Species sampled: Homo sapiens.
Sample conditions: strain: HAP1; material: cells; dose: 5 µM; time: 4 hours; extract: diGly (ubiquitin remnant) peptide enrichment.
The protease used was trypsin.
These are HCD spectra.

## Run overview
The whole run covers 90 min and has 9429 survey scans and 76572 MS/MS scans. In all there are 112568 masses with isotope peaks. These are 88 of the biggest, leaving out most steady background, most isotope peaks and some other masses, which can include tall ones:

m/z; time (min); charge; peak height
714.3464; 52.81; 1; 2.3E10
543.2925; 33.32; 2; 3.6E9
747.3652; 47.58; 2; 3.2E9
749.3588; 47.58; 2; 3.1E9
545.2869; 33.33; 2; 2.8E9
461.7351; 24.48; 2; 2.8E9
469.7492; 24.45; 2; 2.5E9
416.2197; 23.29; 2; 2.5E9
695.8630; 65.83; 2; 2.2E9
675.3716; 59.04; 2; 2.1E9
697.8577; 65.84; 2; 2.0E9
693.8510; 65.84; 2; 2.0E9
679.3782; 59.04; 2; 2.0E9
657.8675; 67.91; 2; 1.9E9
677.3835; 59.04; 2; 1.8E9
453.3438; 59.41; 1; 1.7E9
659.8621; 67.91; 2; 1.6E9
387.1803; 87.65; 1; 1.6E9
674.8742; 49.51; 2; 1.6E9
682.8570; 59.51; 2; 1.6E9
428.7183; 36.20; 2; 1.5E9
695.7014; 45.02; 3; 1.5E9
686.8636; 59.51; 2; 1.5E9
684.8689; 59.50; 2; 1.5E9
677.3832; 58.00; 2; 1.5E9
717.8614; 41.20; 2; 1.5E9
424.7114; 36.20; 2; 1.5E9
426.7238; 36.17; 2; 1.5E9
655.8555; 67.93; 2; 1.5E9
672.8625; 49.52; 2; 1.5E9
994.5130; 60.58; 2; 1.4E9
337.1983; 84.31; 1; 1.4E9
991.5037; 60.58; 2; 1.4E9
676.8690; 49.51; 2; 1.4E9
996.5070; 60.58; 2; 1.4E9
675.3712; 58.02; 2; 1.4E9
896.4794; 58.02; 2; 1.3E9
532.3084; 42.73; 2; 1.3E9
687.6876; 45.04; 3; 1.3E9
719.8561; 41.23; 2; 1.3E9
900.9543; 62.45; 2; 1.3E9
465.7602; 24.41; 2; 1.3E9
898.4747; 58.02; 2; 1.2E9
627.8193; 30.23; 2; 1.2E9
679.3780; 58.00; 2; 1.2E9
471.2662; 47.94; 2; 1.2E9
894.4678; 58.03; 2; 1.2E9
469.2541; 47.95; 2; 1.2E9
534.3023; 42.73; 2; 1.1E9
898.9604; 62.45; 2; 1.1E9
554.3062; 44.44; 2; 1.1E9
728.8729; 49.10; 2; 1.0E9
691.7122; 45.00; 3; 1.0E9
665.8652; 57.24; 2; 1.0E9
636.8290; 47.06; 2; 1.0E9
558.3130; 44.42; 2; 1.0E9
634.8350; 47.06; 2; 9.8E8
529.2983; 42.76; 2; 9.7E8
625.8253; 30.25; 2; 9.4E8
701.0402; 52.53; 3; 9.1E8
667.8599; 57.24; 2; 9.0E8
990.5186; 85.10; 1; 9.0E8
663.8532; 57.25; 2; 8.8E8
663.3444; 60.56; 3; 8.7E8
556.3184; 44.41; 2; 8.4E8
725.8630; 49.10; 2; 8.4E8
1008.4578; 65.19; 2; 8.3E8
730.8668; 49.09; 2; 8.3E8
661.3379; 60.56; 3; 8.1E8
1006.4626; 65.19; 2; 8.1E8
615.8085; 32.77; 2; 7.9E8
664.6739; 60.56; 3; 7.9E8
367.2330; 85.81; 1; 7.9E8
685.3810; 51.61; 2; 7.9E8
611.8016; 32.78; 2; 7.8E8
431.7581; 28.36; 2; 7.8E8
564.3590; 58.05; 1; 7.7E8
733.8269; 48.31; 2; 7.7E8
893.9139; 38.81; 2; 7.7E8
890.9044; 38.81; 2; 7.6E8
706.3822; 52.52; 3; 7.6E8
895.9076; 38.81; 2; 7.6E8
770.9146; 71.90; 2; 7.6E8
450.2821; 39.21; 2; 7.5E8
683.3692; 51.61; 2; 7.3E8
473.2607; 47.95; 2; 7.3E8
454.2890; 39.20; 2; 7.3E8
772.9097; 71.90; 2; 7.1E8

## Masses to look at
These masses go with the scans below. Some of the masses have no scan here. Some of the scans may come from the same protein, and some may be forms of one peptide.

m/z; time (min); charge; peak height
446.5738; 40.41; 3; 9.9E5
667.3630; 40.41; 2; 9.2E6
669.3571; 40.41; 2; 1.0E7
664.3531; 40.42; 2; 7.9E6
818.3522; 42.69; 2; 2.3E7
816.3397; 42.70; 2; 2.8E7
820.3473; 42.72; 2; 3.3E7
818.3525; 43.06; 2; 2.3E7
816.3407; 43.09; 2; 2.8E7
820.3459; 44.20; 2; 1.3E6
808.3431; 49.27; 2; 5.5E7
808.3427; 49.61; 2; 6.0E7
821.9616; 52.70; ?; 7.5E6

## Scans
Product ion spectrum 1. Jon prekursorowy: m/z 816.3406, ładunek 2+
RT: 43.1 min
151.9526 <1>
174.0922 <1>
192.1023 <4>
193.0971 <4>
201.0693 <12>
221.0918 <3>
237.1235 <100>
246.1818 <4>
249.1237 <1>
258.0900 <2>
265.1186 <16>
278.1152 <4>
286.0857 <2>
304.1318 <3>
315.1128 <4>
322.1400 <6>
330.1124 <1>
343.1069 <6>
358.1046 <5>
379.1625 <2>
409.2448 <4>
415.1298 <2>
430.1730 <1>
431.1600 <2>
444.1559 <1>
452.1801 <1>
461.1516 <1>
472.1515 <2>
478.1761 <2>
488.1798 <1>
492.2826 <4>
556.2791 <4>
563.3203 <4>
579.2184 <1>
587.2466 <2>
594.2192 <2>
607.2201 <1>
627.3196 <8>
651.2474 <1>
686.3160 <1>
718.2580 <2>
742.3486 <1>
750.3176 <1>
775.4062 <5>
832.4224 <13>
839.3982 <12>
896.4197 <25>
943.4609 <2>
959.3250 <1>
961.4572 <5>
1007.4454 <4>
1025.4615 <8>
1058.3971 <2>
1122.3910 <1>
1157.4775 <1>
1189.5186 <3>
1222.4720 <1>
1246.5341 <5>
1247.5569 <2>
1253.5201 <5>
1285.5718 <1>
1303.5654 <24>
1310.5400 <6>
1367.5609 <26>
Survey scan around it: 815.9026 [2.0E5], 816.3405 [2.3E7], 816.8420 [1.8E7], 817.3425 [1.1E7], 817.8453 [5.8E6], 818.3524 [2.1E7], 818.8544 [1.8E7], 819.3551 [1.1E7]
Peaks accounted for: {"y2": 246.18, "y3": 409.24, "y4": 556.28, "y5": 627.32, "y6": 742.35, "y7": 839.40, "y8": 896.42, "y9": 1025.46, "y10": 1253.52, "y11": 1310.54, "y12": 1367.56, "b2": 265.12, "b3": 322.14, "b4": 379.16, "b5": 607.22, "y4-CH4SO": 492.28, "y5-CH4SO": 563.32, "y8-CH4SO": 832.42, "y9-H2O": 1007.45, "y10-CH4SO": 1189.52, "y12-CH4SO": 1303.57, "b3-H2O": 304.13, "b6-H2O": 718.26, "b10-H2O": 1058.40, "a2": 237.12, "int(YG-CO)": 193.10, "int(YG)": 221.09, "int(GC[+125.0477]-CO)": 258.09, "int(YGG)": 278.12, "int(GC[+125.0477])": 286.09, "int(C[+125.0477]E-CO)": 330.11, "int(GGC[+125.0477])": 343.11, "int(C[+125.0477]E)": 358.10, "int(GC[+125.0477]E)": 415.13, "int(PDAM[+15.9949])": 431.16, "int(GGC[+125.0477]E)": 472.15}
Best match: TYGGC[+125.0477]EGPDAM[+15.9949]YVK
Match probability: 0.90
Protein: Elongin-C (ELOC, Q15369)

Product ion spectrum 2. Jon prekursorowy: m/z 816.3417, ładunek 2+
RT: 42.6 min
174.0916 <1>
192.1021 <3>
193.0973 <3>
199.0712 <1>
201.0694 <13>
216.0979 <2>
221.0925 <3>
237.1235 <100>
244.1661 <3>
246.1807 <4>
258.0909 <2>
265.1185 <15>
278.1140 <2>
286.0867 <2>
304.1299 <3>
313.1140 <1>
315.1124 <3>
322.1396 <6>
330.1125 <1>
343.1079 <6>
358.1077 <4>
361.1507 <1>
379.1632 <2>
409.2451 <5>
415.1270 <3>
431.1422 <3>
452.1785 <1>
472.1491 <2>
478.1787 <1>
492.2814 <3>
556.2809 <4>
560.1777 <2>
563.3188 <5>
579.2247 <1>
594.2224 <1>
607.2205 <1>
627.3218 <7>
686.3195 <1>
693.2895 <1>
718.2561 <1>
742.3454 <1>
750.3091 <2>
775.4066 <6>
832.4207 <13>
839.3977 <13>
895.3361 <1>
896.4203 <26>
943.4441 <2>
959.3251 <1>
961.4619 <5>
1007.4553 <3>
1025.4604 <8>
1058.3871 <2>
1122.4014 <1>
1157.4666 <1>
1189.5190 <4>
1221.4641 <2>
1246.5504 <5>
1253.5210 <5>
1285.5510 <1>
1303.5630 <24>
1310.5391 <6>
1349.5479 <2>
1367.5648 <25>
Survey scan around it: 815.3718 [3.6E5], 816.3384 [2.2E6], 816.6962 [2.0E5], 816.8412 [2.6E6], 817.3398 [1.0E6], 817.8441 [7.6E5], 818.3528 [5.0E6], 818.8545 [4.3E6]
The same precursor as scan 1 and at about the same time. The peaks in common include scan 1's y5, y6, y7, y8, y9, y10, y11 and y12.
Peaks accounted for: {"y2": 246.18, "y3": 409.25, "y4": 556.28, "y5": 627.32, "y6": 742.35, "y7": 839.40, "y8": 896.42, "y9": 1025.46, "y10": 1253.52, "y11": 1310.54, "y12": 1367.56, "b2": 265.12, "b3": 322.14, "b4": 379.16, "b5": 607.22, "y4-CH4SO": 492.28, "y5-CH4SO": 563.32, "y8-CH4SO": 832.42, "y9-CH4SO": 961.46, "y9-H2O": 1007.46, "y10-CH4SO": 1189.52, "y11-CH4SO": 1246.55, "y12-CH4SO": 1303.56, "y12-H2O": 1349.55, "b3-H2O": 304.13, "b4-H2O": 361.15, "b6-H2O": 718.26, "b10-H2O": 1058.39, "a2": 237.12, "a5": 579.22, "int(YG-CO)": 193.10, "int(YG)": 221.09, "int(GC[+125.0477]-CO)": 258.09, "int(YGG)": 278.11, "int(GC[+125.0477])": 286.09, "int(C[+125.0477]E-CO)": 330.11, "int(GGC[+125.0477])": 343.11, "int(C[+125.0477]E)": 358.11, "int(GC[+125.0477]E)": 415.13, "int(GGC[+125.0477]E)": 472.15, "int(PDAM[+15.9949]Y)": 594.22, "int(PDAM[+15.9949]YV)": 693.29}
Best match: TYGGC[+125.0477]EGPDAM[+15.9949]YVK
Match probability: 0.90
Protein: Elongin-C (ELOC, Q15369)

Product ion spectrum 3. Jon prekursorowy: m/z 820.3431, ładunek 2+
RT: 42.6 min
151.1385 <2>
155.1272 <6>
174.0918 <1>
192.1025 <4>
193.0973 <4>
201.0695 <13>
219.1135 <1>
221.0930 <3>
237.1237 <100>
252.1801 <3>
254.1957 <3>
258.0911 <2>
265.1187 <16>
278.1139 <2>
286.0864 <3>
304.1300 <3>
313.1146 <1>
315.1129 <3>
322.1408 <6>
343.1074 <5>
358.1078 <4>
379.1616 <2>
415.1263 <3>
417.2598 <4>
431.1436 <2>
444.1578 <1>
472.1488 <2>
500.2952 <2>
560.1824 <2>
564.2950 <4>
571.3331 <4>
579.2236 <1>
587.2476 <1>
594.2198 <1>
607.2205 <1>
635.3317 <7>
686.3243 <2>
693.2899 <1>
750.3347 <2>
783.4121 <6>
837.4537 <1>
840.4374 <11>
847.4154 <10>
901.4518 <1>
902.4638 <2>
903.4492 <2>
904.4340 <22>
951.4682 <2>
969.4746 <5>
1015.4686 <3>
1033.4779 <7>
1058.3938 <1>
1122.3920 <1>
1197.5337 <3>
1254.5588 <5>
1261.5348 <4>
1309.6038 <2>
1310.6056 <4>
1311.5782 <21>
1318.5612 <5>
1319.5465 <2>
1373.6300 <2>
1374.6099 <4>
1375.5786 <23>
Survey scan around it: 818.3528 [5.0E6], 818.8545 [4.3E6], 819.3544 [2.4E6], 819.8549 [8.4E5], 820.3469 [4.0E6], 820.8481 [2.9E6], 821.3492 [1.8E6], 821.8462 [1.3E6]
Compared with scan 2, the neutral mass is about 8.00 Da heavier. Shared peaks include that scan's b2, b3, b4 and b5. Moved by the same mass: that scan's y4 to 564.30, y5 to 635.33, y7 to 847.42, y8 to 904.43, y9 to 1033.48.
Peaks accounted for: {"y1": 155.13, "y2": 254.20, "y3": 417.26, "y4": 564.30, "y5": 635.33, "y7": 847.42, "y8": 904.43, "y9": 1033.48, "y10": 1261.53, "y11": 1318.56, "y12": 1375.58, "b2": 265.12, "b3": 322.14, "b4": 379.16, "b5": 607.22, "y4-CH4SO": 500.30, "y5-CH4SO": 571.33, "y7-CH4SO": 783.41, "y8-CH4SO": 840.44, "y9-CH4SO": 969.47, "y9-H2O": 1015.47, "y10-CH4SO": 1197.53, "y11-CH4SO": 1254.56, "y12-CH4SO": 1311.58, "b3-H2O": 304.13, "b10-H2O": 1058.39, "a2": 237.12, "a5": 579.22, "int(YG-CO)": 193.10, "int(YG)": 221.09, "int(GC[+125.0477]-CO)": 258.09, "int(YGG)": 278.11, "int(GC[+125.0477])": 286.09, "int(GGC[+125.0477])": 343.11, "int(C[+125.0477]E)": 358.11, "int(GC[+125.0477]E)": 415.13, "int(GGC[+125.0477]E)": 472.15, "int(PDAM[+15.9949]Y)": 594.22, "int(PDAM[+15.9949]YV)": 693.29}
Best match: TYGGC[+125.0477]EGPDAM[+15.9949]YVK[+8.0142]
Match probability: 0.90
Protein: Elongin-C (ELOC, Q15369)

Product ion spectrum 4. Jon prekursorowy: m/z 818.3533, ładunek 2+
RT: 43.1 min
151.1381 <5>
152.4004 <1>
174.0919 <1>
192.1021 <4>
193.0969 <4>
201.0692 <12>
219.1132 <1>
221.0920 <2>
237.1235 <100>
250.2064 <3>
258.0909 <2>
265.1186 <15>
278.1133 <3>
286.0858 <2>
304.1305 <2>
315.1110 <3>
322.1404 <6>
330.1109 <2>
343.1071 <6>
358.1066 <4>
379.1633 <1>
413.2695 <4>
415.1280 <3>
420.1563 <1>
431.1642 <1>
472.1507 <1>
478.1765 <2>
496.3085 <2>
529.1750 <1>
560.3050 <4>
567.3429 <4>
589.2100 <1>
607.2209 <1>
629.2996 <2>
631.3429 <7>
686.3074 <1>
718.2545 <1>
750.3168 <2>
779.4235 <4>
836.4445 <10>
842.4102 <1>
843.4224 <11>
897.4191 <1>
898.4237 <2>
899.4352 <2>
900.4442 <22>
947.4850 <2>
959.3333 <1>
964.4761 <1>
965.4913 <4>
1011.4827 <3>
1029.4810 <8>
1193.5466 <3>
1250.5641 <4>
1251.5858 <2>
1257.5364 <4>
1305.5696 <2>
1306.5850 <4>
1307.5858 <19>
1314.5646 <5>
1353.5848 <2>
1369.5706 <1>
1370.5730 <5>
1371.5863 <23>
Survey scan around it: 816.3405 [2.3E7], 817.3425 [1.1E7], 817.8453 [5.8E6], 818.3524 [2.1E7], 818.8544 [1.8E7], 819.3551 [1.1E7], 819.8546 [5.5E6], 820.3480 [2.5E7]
Against scan 2, the neutral mass is about 4.02 Da heavier. Recurring here: that scan's b2, b3, b4 and b5. Shifted by that mass: that scan's y2 to 250.21, y3 to 413.27, y4 to 560.31, y5 to 631.34, y7 to 843.42.
Peaks accounted for: {"y1": 151.14, "y2": 250.21, "y3": 413.27, "y4": 560.31, "y5": 631.34, "y7": 843.42, "y8": 900.44, "y9": 1029.48, "y10": 1257.54, "y11": 1314.56, "y12": 1371.59, "b2": 265.12, "b3": 322.14, "b4": 379.16, "b5": 607.22, "y4-CH4SO": 496.31, "y5-CH4SO": 567.34, "y7-CH4SO": 779.42, "y8-CH4SO": 836.44, "y9-CH4SO": 965.49, "y9-H2O": 1011.48, "y10-CH4SO": 1193.55, "y11-CH4SO": 1250.56, "y12-CH4SO": 1307.59, "y12-H2O": 1353.58, "b3-H2O": 304.13, "b5-H2O": 589.21, "b6-H2O": 718.25, "a2": 237.12, "int(YG-CO)": 193.10, "int(YG)": 221.09, "int(GC[+125.0477]-CO)": 258.09, "int(YGG)": 278.11, "int(GC[+125.0477])": 286.09, "int(C[+125.0477]E-CO)": 330.11, "int(GGC[+125.0477])": 343.11, "int(C[+125.0477]E)": 358.11, "int(GC[+125.0477]E)": 415.13, "int(GGC[+125.0477]E)": 472.15}
Best match: TYGGC[+125.0477]EGPDAM[+15.9949]YVK[+4.0251]
Match probability: 0.90
Protein: Elongin-C (ELOC, Q15369)

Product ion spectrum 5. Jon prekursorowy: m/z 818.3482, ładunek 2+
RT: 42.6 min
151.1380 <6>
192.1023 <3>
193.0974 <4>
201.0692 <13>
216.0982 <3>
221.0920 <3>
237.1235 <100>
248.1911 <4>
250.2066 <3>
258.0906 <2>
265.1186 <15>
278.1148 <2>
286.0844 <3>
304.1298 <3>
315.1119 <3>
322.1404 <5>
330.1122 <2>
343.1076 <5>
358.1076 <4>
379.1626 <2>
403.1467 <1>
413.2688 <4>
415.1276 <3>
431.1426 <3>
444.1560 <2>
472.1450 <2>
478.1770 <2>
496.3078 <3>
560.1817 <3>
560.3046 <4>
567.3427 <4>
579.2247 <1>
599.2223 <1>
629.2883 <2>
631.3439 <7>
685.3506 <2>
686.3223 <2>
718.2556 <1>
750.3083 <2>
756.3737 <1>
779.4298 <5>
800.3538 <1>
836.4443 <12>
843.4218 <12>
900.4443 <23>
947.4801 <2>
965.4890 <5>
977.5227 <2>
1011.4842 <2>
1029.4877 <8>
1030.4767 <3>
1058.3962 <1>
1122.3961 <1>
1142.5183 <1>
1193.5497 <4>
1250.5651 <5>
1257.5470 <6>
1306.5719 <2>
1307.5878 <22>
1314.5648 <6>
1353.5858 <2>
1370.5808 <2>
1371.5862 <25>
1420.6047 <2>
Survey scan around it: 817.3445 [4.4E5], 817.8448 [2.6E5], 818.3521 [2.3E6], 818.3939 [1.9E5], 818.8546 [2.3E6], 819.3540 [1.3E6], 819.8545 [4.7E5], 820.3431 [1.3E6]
The same precursor as scan 4 and at about the same time. The peaks in common include that scan's y4, y5, y7, y8, y9, y10, y11 and y12.
Peaks accounted for: {"y1": 151.14, "y2": 250.21, "y3": 413.27, "y4": 560.30, "y5": 631.34, "y7": 843.42, "y8": 900.44, "y9": 1029.49, "y10": 1257.55, "y11": 1314.56, "y12": 1371.59, "b2": 265.12, "b3": 322.14, "b4": 379.16, "y4-CH4SO": 496.31, "y5-CH4SO": 567.34, "y7-CH4SO": 779.43, "y8-CH4SO": 836.44, "y9-CH4SO": 965.49, "y9-H2O": 1011.48, "y10-CH4SO": 1193.55, "y11-CH4SO": 1250.57, "y12-CH4SO": 1307.59, "y12-H2O": 1353.59, "b3-H2O": 304.13, "b6-H2O": 718.26, "b10-H2O": 1058.40, "a2": 237.12, "int(YG-CO)": 193.10, "int(YG)": 221.09, "int(GC[+125.0477]-CO)": 258.09, "int(YGG)": 278.11, "int(GC[+125.0477])": 286.08, "int(C[+125.0477]E-CO)": 330.11, "int(GGC[+125.0477])": 343.11, "int(C[+125.0477]E)": 358.11, "int(GC[+125.0477]E)": 415.13}
Best match: TYGGC[+125.0477]EGPDAM[+15.9949]YVK[+4.0251]
Match probability: 0.90
Protein: Elongin-C (ELOC, Q15369)

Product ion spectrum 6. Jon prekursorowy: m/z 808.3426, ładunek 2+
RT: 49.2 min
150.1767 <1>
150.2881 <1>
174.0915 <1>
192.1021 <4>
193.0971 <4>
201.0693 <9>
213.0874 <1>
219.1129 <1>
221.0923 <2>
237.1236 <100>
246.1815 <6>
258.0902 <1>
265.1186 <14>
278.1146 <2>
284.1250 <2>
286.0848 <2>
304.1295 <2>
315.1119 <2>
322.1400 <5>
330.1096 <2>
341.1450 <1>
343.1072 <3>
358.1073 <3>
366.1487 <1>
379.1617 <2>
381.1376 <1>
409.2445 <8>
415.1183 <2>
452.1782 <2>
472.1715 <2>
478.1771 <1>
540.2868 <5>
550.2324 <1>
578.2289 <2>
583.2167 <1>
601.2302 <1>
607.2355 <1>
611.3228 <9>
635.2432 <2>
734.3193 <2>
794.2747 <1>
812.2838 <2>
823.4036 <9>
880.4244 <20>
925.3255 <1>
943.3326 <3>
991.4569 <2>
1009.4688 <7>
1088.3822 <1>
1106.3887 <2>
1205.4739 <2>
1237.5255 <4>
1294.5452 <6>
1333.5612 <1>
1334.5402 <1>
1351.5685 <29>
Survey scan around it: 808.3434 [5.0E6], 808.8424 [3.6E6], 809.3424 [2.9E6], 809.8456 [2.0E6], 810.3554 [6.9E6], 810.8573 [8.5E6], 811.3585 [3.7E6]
Relative to scan 1, the neutral mass is about 16.00 Da lighter. Recurring here: scan 1's b2, b3, b4, y2 and y3. Moved by the same mass: scan 1's y4 to 540.29, y5 to 611.32, y7 to 823.40, y8 to 880.42, y9 to 1009.47.
Peaks accounted for: {"y2": 246.18, "y3": 409.24, "y4": 540.29, "y5": 611.32, "y7": 823.40, "y8": 880.42, "y9": 1009.47, "y10": 1237.53, "y11": 1294.55, "y12": 1351.57, "b2": 265.12, "b3": 322.14, "b4": 379.16, "y9-H2O": 991.46, "y12-H2O": 1333.56, "y12-NH3": 1334.54, "b3-H2O": 304.13, "a2": 237.12, "int(YG-CO)": 193.10, "int(PD)": 213.09, "int(YG)": 221.09, "int(GC[+125.0477]-CO)": 258.09, "int(YGG)": 278.11, "int(EGP)": 284.13, "int(GC[+125.0477])": 286.08, "int(C[+125.0477]E-CO)": 330.11, "int(GPDA)": 341.15, "int(GGC[+125.0477])": 343.11, "int(C[+125.0477]E)": 358.11, "int(AMY)": 366.15, "int(PDAMY)": 578.23}
Best match: TYGGC[+125.0477]EGPDAMYVK
Match probability: 0.90
Protein: Elongin-C (ELOC, Q15369)

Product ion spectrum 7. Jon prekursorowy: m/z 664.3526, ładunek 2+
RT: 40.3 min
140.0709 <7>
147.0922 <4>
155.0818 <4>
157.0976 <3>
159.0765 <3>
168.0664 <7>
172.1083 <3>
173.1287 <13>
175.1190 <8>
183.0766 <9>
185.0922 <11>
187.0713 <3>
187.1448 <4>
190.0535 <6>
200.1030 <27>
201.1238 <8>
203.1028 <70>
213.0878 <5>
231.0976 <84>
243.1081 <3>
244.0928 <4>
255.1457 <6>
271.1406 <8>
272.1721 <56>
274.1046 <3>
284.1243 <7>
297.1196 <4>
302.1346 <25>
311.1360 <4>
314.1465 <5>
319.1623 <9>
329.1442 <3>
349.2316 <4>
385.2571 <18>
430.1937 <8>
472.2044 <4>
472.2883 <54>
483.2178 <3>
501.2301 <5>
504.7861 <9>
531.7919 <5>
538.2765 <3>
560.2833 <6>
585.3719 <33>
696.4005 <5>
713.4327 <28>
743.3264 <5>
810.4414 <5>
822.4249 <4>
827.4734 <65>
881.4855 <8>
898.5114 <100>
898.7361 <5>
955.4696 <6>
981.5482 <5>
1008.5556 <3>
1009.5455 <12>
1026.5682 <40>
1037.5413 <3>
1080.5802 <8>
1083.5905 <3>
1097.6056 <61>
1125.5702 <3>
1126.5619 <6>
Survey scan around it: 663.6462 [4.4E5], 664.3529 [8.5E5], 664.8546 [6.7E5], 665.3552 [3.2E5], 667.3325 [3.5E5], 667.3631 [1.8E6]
Peaks accounted for: {"y1": 175.12, "y2": 272.17, "y3": 385.26, "y4": 472.29, "y5": 585.37, "y6": 713.43, "y7": 827.47, "y8": 898.51, "y9": 1026.57, "y10": 1097.61, "b2": 231.10, "b3": 302.13, "b4": 430.19, "b5": 501.23, "b7": 743.33, "y2-NH3": 255.15, "y6-NH3": 696.40, "y7-NH3": 810.44, "y8-NH3": 881.49, "y9-H2O": 1008.56, "y9-NH3": 1009.55, "y9-H2O++": 504.79, "y10-NH3": 1080.58, "b2-H2O": 213.09, "b3-H2O": 284.12, "b5-H2O": 483.22, "a2": 203.10, "int(AQ-CO)": 172.11, "int(IS-CO)": 173.13, "int(AQ)": 200.10, "int(IS)": 201.12, "int(NQ)": 243.11, "int(AQA)": 271.14, "int(EAQ-H2O)": 311.14, "int(QAN)": 314.15, "int(EAQ)": 329.14}
Best match: TEAQANQISLPR
Match probability: 0.99
Protein: COMM domain-containing protein 9 (COMMD9, Q9P000)

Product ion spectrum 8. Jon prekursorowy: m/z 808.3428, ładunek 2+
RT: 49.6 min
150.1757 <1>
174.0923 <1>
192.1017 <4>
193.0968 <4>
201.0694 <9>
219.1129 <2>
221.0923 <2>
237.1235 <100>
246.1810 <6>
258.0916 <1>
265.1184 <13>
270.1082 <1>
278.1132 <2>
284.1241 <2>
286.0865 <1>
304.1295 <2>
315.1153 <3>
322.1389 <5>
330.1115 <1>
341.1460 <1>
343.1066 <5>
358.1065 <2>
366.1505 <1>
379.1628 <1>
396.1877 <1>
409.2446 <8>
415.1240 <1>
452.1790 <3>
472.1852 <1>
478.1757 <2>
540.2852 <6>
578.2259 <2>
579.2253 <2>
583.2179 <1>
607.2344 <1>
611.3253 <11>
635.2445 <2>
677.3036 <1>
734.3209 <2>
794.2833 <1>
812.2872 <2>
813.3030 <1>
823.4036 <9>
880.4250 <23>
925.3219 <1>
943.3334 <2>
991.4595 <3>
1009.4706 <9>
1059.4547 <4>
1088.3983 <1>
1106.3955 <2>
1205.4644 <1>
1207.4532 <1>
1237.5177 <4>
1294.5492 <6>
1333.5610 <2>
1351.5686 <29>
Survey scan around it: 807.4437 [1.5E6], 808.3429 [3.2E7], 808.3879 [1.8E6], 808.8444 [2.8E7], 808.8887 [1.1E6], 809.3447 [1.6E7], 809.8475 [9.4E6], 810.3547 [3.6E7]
The same precursor as scan 6 and at about the same time. Recurring here: that scan's y4, y5, y7, y8, y9, y10, y11 and y12.
Peaks accounted for: {"y2": 246.18, "y3": 409.24, "y4": 540.29, "y5": 611.33, "y7": 823.40, "y8": 880.43, "y9": 1009.47, "y10": 1237.52, "y11": 1294.55, "y12": 1351.57, "b2": 265.12, "b3": 322.14, "b4": 379.16, "b11": 1207.45, "y9-H2O": 991.46, "y12-H2O": 1333.56, "b3-H2O": 304.13, "a2": 237.12, "int(YG-CO)": 193.10, "int(YG)": 221.09, "int(GC[+125.0477]-CO)": 258.09, "int(GPD)": 270.11, "int(YGG)": 278.11, "int(EGP)": 284.12, "int(GC[+125.0477])": 286.09, "int(C[+125.0477]E-CO)": 330.11, "int(GPDA)": 341.15, "int(GGC[+125.0477])": 343.11, "int(C[+125.0477]E)": 358.11, "int(AMY)": 366.15, "int(PDAMY)": 578.23}
Best match: TYGGC[+125.0477]EGPDAMYVK
Match probability: 0.90
Protein: Elongin-C (ELOC, Q15369)

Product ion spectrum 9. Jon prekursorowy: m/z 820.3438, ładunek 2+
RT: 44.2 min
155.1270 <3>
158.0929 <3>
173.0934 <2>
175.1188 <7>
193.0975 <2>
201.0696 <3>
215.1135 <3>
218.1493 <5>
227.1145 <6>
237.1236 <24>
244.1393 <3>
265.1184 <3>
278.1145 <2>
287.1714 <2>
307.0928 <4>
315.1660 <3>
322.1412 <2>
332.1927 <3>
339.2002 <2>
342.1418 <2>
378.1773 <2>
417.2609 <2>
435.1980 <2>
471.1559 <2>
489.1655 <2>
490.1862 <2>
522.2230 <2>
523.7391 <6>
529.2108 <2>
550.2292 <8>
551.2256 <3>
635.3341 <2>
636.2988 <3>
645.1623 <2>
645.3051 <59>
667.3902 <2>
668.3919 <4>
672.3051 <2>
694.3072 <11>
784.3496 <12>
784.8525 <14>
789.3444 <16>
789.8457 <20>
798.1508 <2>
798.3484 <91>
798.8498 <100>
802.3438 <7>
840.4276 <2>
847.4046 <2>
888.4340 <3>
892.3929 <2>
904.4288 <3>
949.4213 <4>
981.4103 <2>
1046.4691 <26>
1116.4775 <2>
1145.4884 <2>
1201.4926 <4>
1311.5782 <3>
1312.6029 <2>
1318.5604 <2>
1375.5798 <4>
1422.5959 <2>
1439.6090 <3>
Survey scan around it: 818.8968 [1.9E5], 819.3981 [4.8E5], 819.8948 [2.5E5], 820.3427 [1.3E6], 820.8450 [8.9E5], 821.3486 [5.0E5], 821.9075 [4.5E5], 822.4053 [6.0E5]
The same precursor as scan 3, but 2 min later. The peaks in common include that scan's b3, y1, y3, y5, y7, y8, y11 and y12.
Peaks accounted for: {"y1": 155.13, "y3": 417.26, "y5": 635.33, "y7": 847.40, "y8": 904.43, "y11": 1318.56, "y12": 1375.58, "b2": 265.12, "b3": 322.14, "y12-CH4SO": 1311.58, "a2": 237.12}
Best match: TYGGC[+125.0477]EGPDAM[+15.9949]YVK[+8.0142]
Match probability: 0.65
Protein: Elongin-C (ELOC, Q15369), if the peptide is right

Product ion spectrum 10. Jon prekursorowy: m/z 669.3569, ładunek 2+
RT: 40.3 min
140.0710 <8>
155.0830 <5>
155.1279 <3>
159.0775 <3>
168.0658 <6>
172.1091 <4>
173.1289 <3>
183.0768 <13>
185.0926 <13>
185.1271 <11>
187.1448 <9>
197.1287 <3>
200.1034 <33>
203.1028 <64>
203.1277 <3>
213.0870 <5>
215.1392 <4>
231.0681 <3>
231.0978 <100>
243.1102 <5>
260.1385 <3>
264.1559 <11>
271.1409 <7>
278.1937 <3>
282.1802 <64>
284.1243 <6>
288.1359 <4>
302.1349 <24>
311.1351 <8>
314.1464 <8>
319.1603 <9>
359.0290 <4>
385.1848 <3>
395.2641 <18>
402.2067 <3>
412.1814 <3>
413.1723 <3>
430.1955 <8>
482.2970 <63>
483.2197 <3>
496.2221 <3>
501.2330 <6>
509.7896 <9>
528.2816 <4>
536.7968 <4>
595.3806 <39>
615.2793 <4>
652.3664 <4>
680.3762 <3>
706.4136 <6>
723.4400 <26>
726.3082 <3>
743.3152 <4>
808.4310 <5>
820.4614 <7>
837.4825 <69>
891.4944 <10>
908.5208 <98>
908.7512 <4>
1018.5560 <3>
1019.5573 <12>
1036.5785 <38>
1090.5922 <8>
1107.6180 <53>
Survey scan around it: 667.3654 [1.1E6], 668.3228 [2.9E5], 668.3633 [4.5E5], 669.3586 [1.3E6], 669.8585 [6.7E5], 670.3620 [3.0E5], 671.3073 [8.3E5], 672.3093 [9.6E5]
Relative to scan 7, the neutral mass is about 10.01 Da heavier. Shared peaks include scan 7's b2, b3, b4 and b5. Moved by the same mass: scan 7's y1 to 185.13, y2 to 282.18, y3 to 395.26, y4 to 482.30, y5 to 595.38.
Peaks accounted for: {"y1": 185.13, "y2": 282.18, "y3": 395.26, "y4": 482.30, "y5": 595.38, "y6": 723.44, "y7": 837.48, "y8": 908.52, "y9": 1036.58, "y10": 1107.62, "b2": 231.10, "b3": 302.13, "b4": 430.20, "b5": 501.23, "b6": 615.28, "y6-NH3": 706.41, "y7-NH3": 820.46, "y8-NH3": 891.49, "y9-NH3": 1019.56, "y9-H2O++": 509.79, "y10-NH3": 1090.59, "b2-H2O": 213.09, "b3-H2O": 284.12, "b4-H2O": 412.18, "b5-H2O": 483.22, "b7-NH3": 726.31, "a2": 203.10, "int(AQ-CO)": 172.11, "int(AQ)": 200.10, "int(NQ)": 243.11, "int(AQA)": 271.14, "int(QAN)": 314.15, "int(AQAN)": 385.18}
Best match: TEAQANQISLPR[+10.0083]
Match probability: 0.99
Protein: COMM domain-containing protein 9 (COMMD9, Q9P000)

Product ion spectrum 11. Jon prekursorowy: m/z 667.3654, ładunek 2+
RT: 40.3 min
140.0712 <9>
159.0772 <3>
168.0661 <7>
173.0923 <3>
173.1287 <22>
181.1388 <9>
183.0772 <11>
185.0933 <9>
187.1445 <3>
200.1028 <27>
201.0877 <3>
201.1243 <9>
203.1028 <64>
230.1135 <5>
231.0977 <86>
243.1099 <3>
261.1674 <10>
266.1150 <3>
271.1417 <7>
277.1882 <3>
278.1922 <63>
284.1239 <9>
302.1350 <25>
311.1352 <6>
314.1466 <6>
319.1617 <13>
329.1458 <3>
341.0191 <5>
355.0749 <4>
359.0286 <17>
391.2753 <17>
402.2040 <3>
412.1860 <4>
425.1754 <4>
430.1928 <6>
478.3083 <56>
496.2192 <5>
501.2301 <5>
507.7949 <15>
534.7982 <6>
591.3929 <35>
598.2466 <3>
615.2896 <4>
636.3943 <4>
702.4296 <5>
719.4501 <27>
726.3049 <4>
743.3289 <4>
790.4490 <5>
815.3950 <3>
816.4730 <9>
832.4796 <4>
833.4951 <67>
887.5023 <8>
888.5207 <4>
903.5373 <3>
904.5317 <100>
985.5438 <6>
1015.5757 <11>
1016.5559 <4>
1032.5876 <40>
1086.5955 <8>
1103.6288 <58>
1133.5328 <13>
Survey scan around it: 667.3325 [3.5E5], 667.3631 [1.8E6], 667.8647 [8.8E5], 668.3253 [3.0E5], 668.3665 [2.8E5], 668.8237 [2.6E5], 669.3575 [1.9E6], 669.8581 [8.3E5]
Compared with scan 7, this peptide measures about 6.03 Da heavier. Recurring here: scan 7's b2, b3, b4, b5 and b7. Shifted by that mass: scan 7's y1 to 181.14, y2 to 278.19, y3 to 391.28, y4 to 478.31, y5 to 591.39.
Peaks accounted for: {"y1": 181.14, "y2": 278.19, "y3": 391.28, "y4": 478.31, "y5": 591.39, "y6": 719.45, "y7": 833.50, "y8": 904.53, "y9": 1032.59, "y10": 1103.63, "b2": 231.10, "b3": 302.14, "b4": 430.19, "b5": 501.23, "b7": 743.33, "y2-NH3": 261.17, "y6-NH3": 702.43, "y7-NH3": 816.47, "y8-NH3": 887.50, "y9-H2O++": 507.79, "y10-NH3": 1086.60, "b3-H2O": 284.12, "b4-H2O": 412.19, "b6-NH3": 598.25, "b7-NH3": 726.30, "a2": 203.10, "int(EA-CO)": 173.09, "int(IS-CO)": 173.13, "int(EA-H2O)": 183.08, "int(AQ)": 200.10, "int(EA)": 201.09, "int(IS)": 201.12, "int(NQ)": 243.11, "int(AQA)": 271.14, "int(EAQ-H2O)": 311.14, "int(QAN)": 314.15, "int(EAQ)": 329.15}
Best match: TEAQANQISLPR[+6.0201]
Match probability: 0.99
Protein: COMM domain-containing protein 9 (COMMD9, Q9P000)

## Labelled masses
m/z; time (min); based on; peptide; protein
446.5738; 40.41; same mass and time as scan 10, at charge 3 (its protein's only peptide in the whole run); TEAQANQISLPR[+10.0083]; COMMD9 (rests on one peptide)
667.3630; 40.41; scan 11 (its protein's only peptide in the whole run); TEAQANQISLPR[+6.0201]; COMMD9 (rests on one peptide)
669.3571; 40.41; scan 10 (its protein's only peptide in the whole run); TEAQANQISLPR[+10.0083]; COMMD9 (rests on one peptide)
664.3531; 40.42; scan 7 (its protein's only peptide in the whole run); TEAQANQISLPR; COMMD9 (rests on one peptide)
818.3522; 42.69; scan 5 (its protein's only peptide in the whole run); TYGGC[+125.0477]EGPDAM[+15.9949]YVK[+4.0251]; ELOC (rests on one peptide)
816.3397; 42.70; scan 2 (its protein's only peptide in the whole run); TYGGC[+125.0477]EGPDAM[+15.9949]YVK; ELOC (rests on one peptide)
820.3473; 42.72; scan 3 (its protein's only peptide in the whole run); TYGGC[+125.0477]EGPDAM[+15.9949]YVK[+8.0142]; ELOC (rests on one peptide)
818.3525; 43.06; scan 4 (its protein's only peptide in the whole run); TYGGC[+125.0477]EGPDAM[+15.9949]YVK[+4.0251]; ELOC (rests on one peptide)
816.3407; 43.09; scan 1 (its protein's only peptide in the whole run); TYGGC[+125.0477]EGPDAM[+15.9949]YVK; ELOC (rests on one peptide)
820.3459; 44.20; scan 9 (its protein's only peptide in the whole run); TYGGC[+125.0477]EGPDAM[+15.9949]YVK[+8.0142] (uncertain); ELOC, if the peptide is right (rests on one peptide)
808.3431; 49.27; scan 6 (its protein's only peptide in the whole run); TYGGC[+125.0477]EGPDAMYVK; ELOC (rests on one peptide)
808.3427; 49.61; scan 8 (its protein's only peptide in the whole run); TYGGC[+125.0477]EGPDAMYVK; ELOC (rests on one peptide)
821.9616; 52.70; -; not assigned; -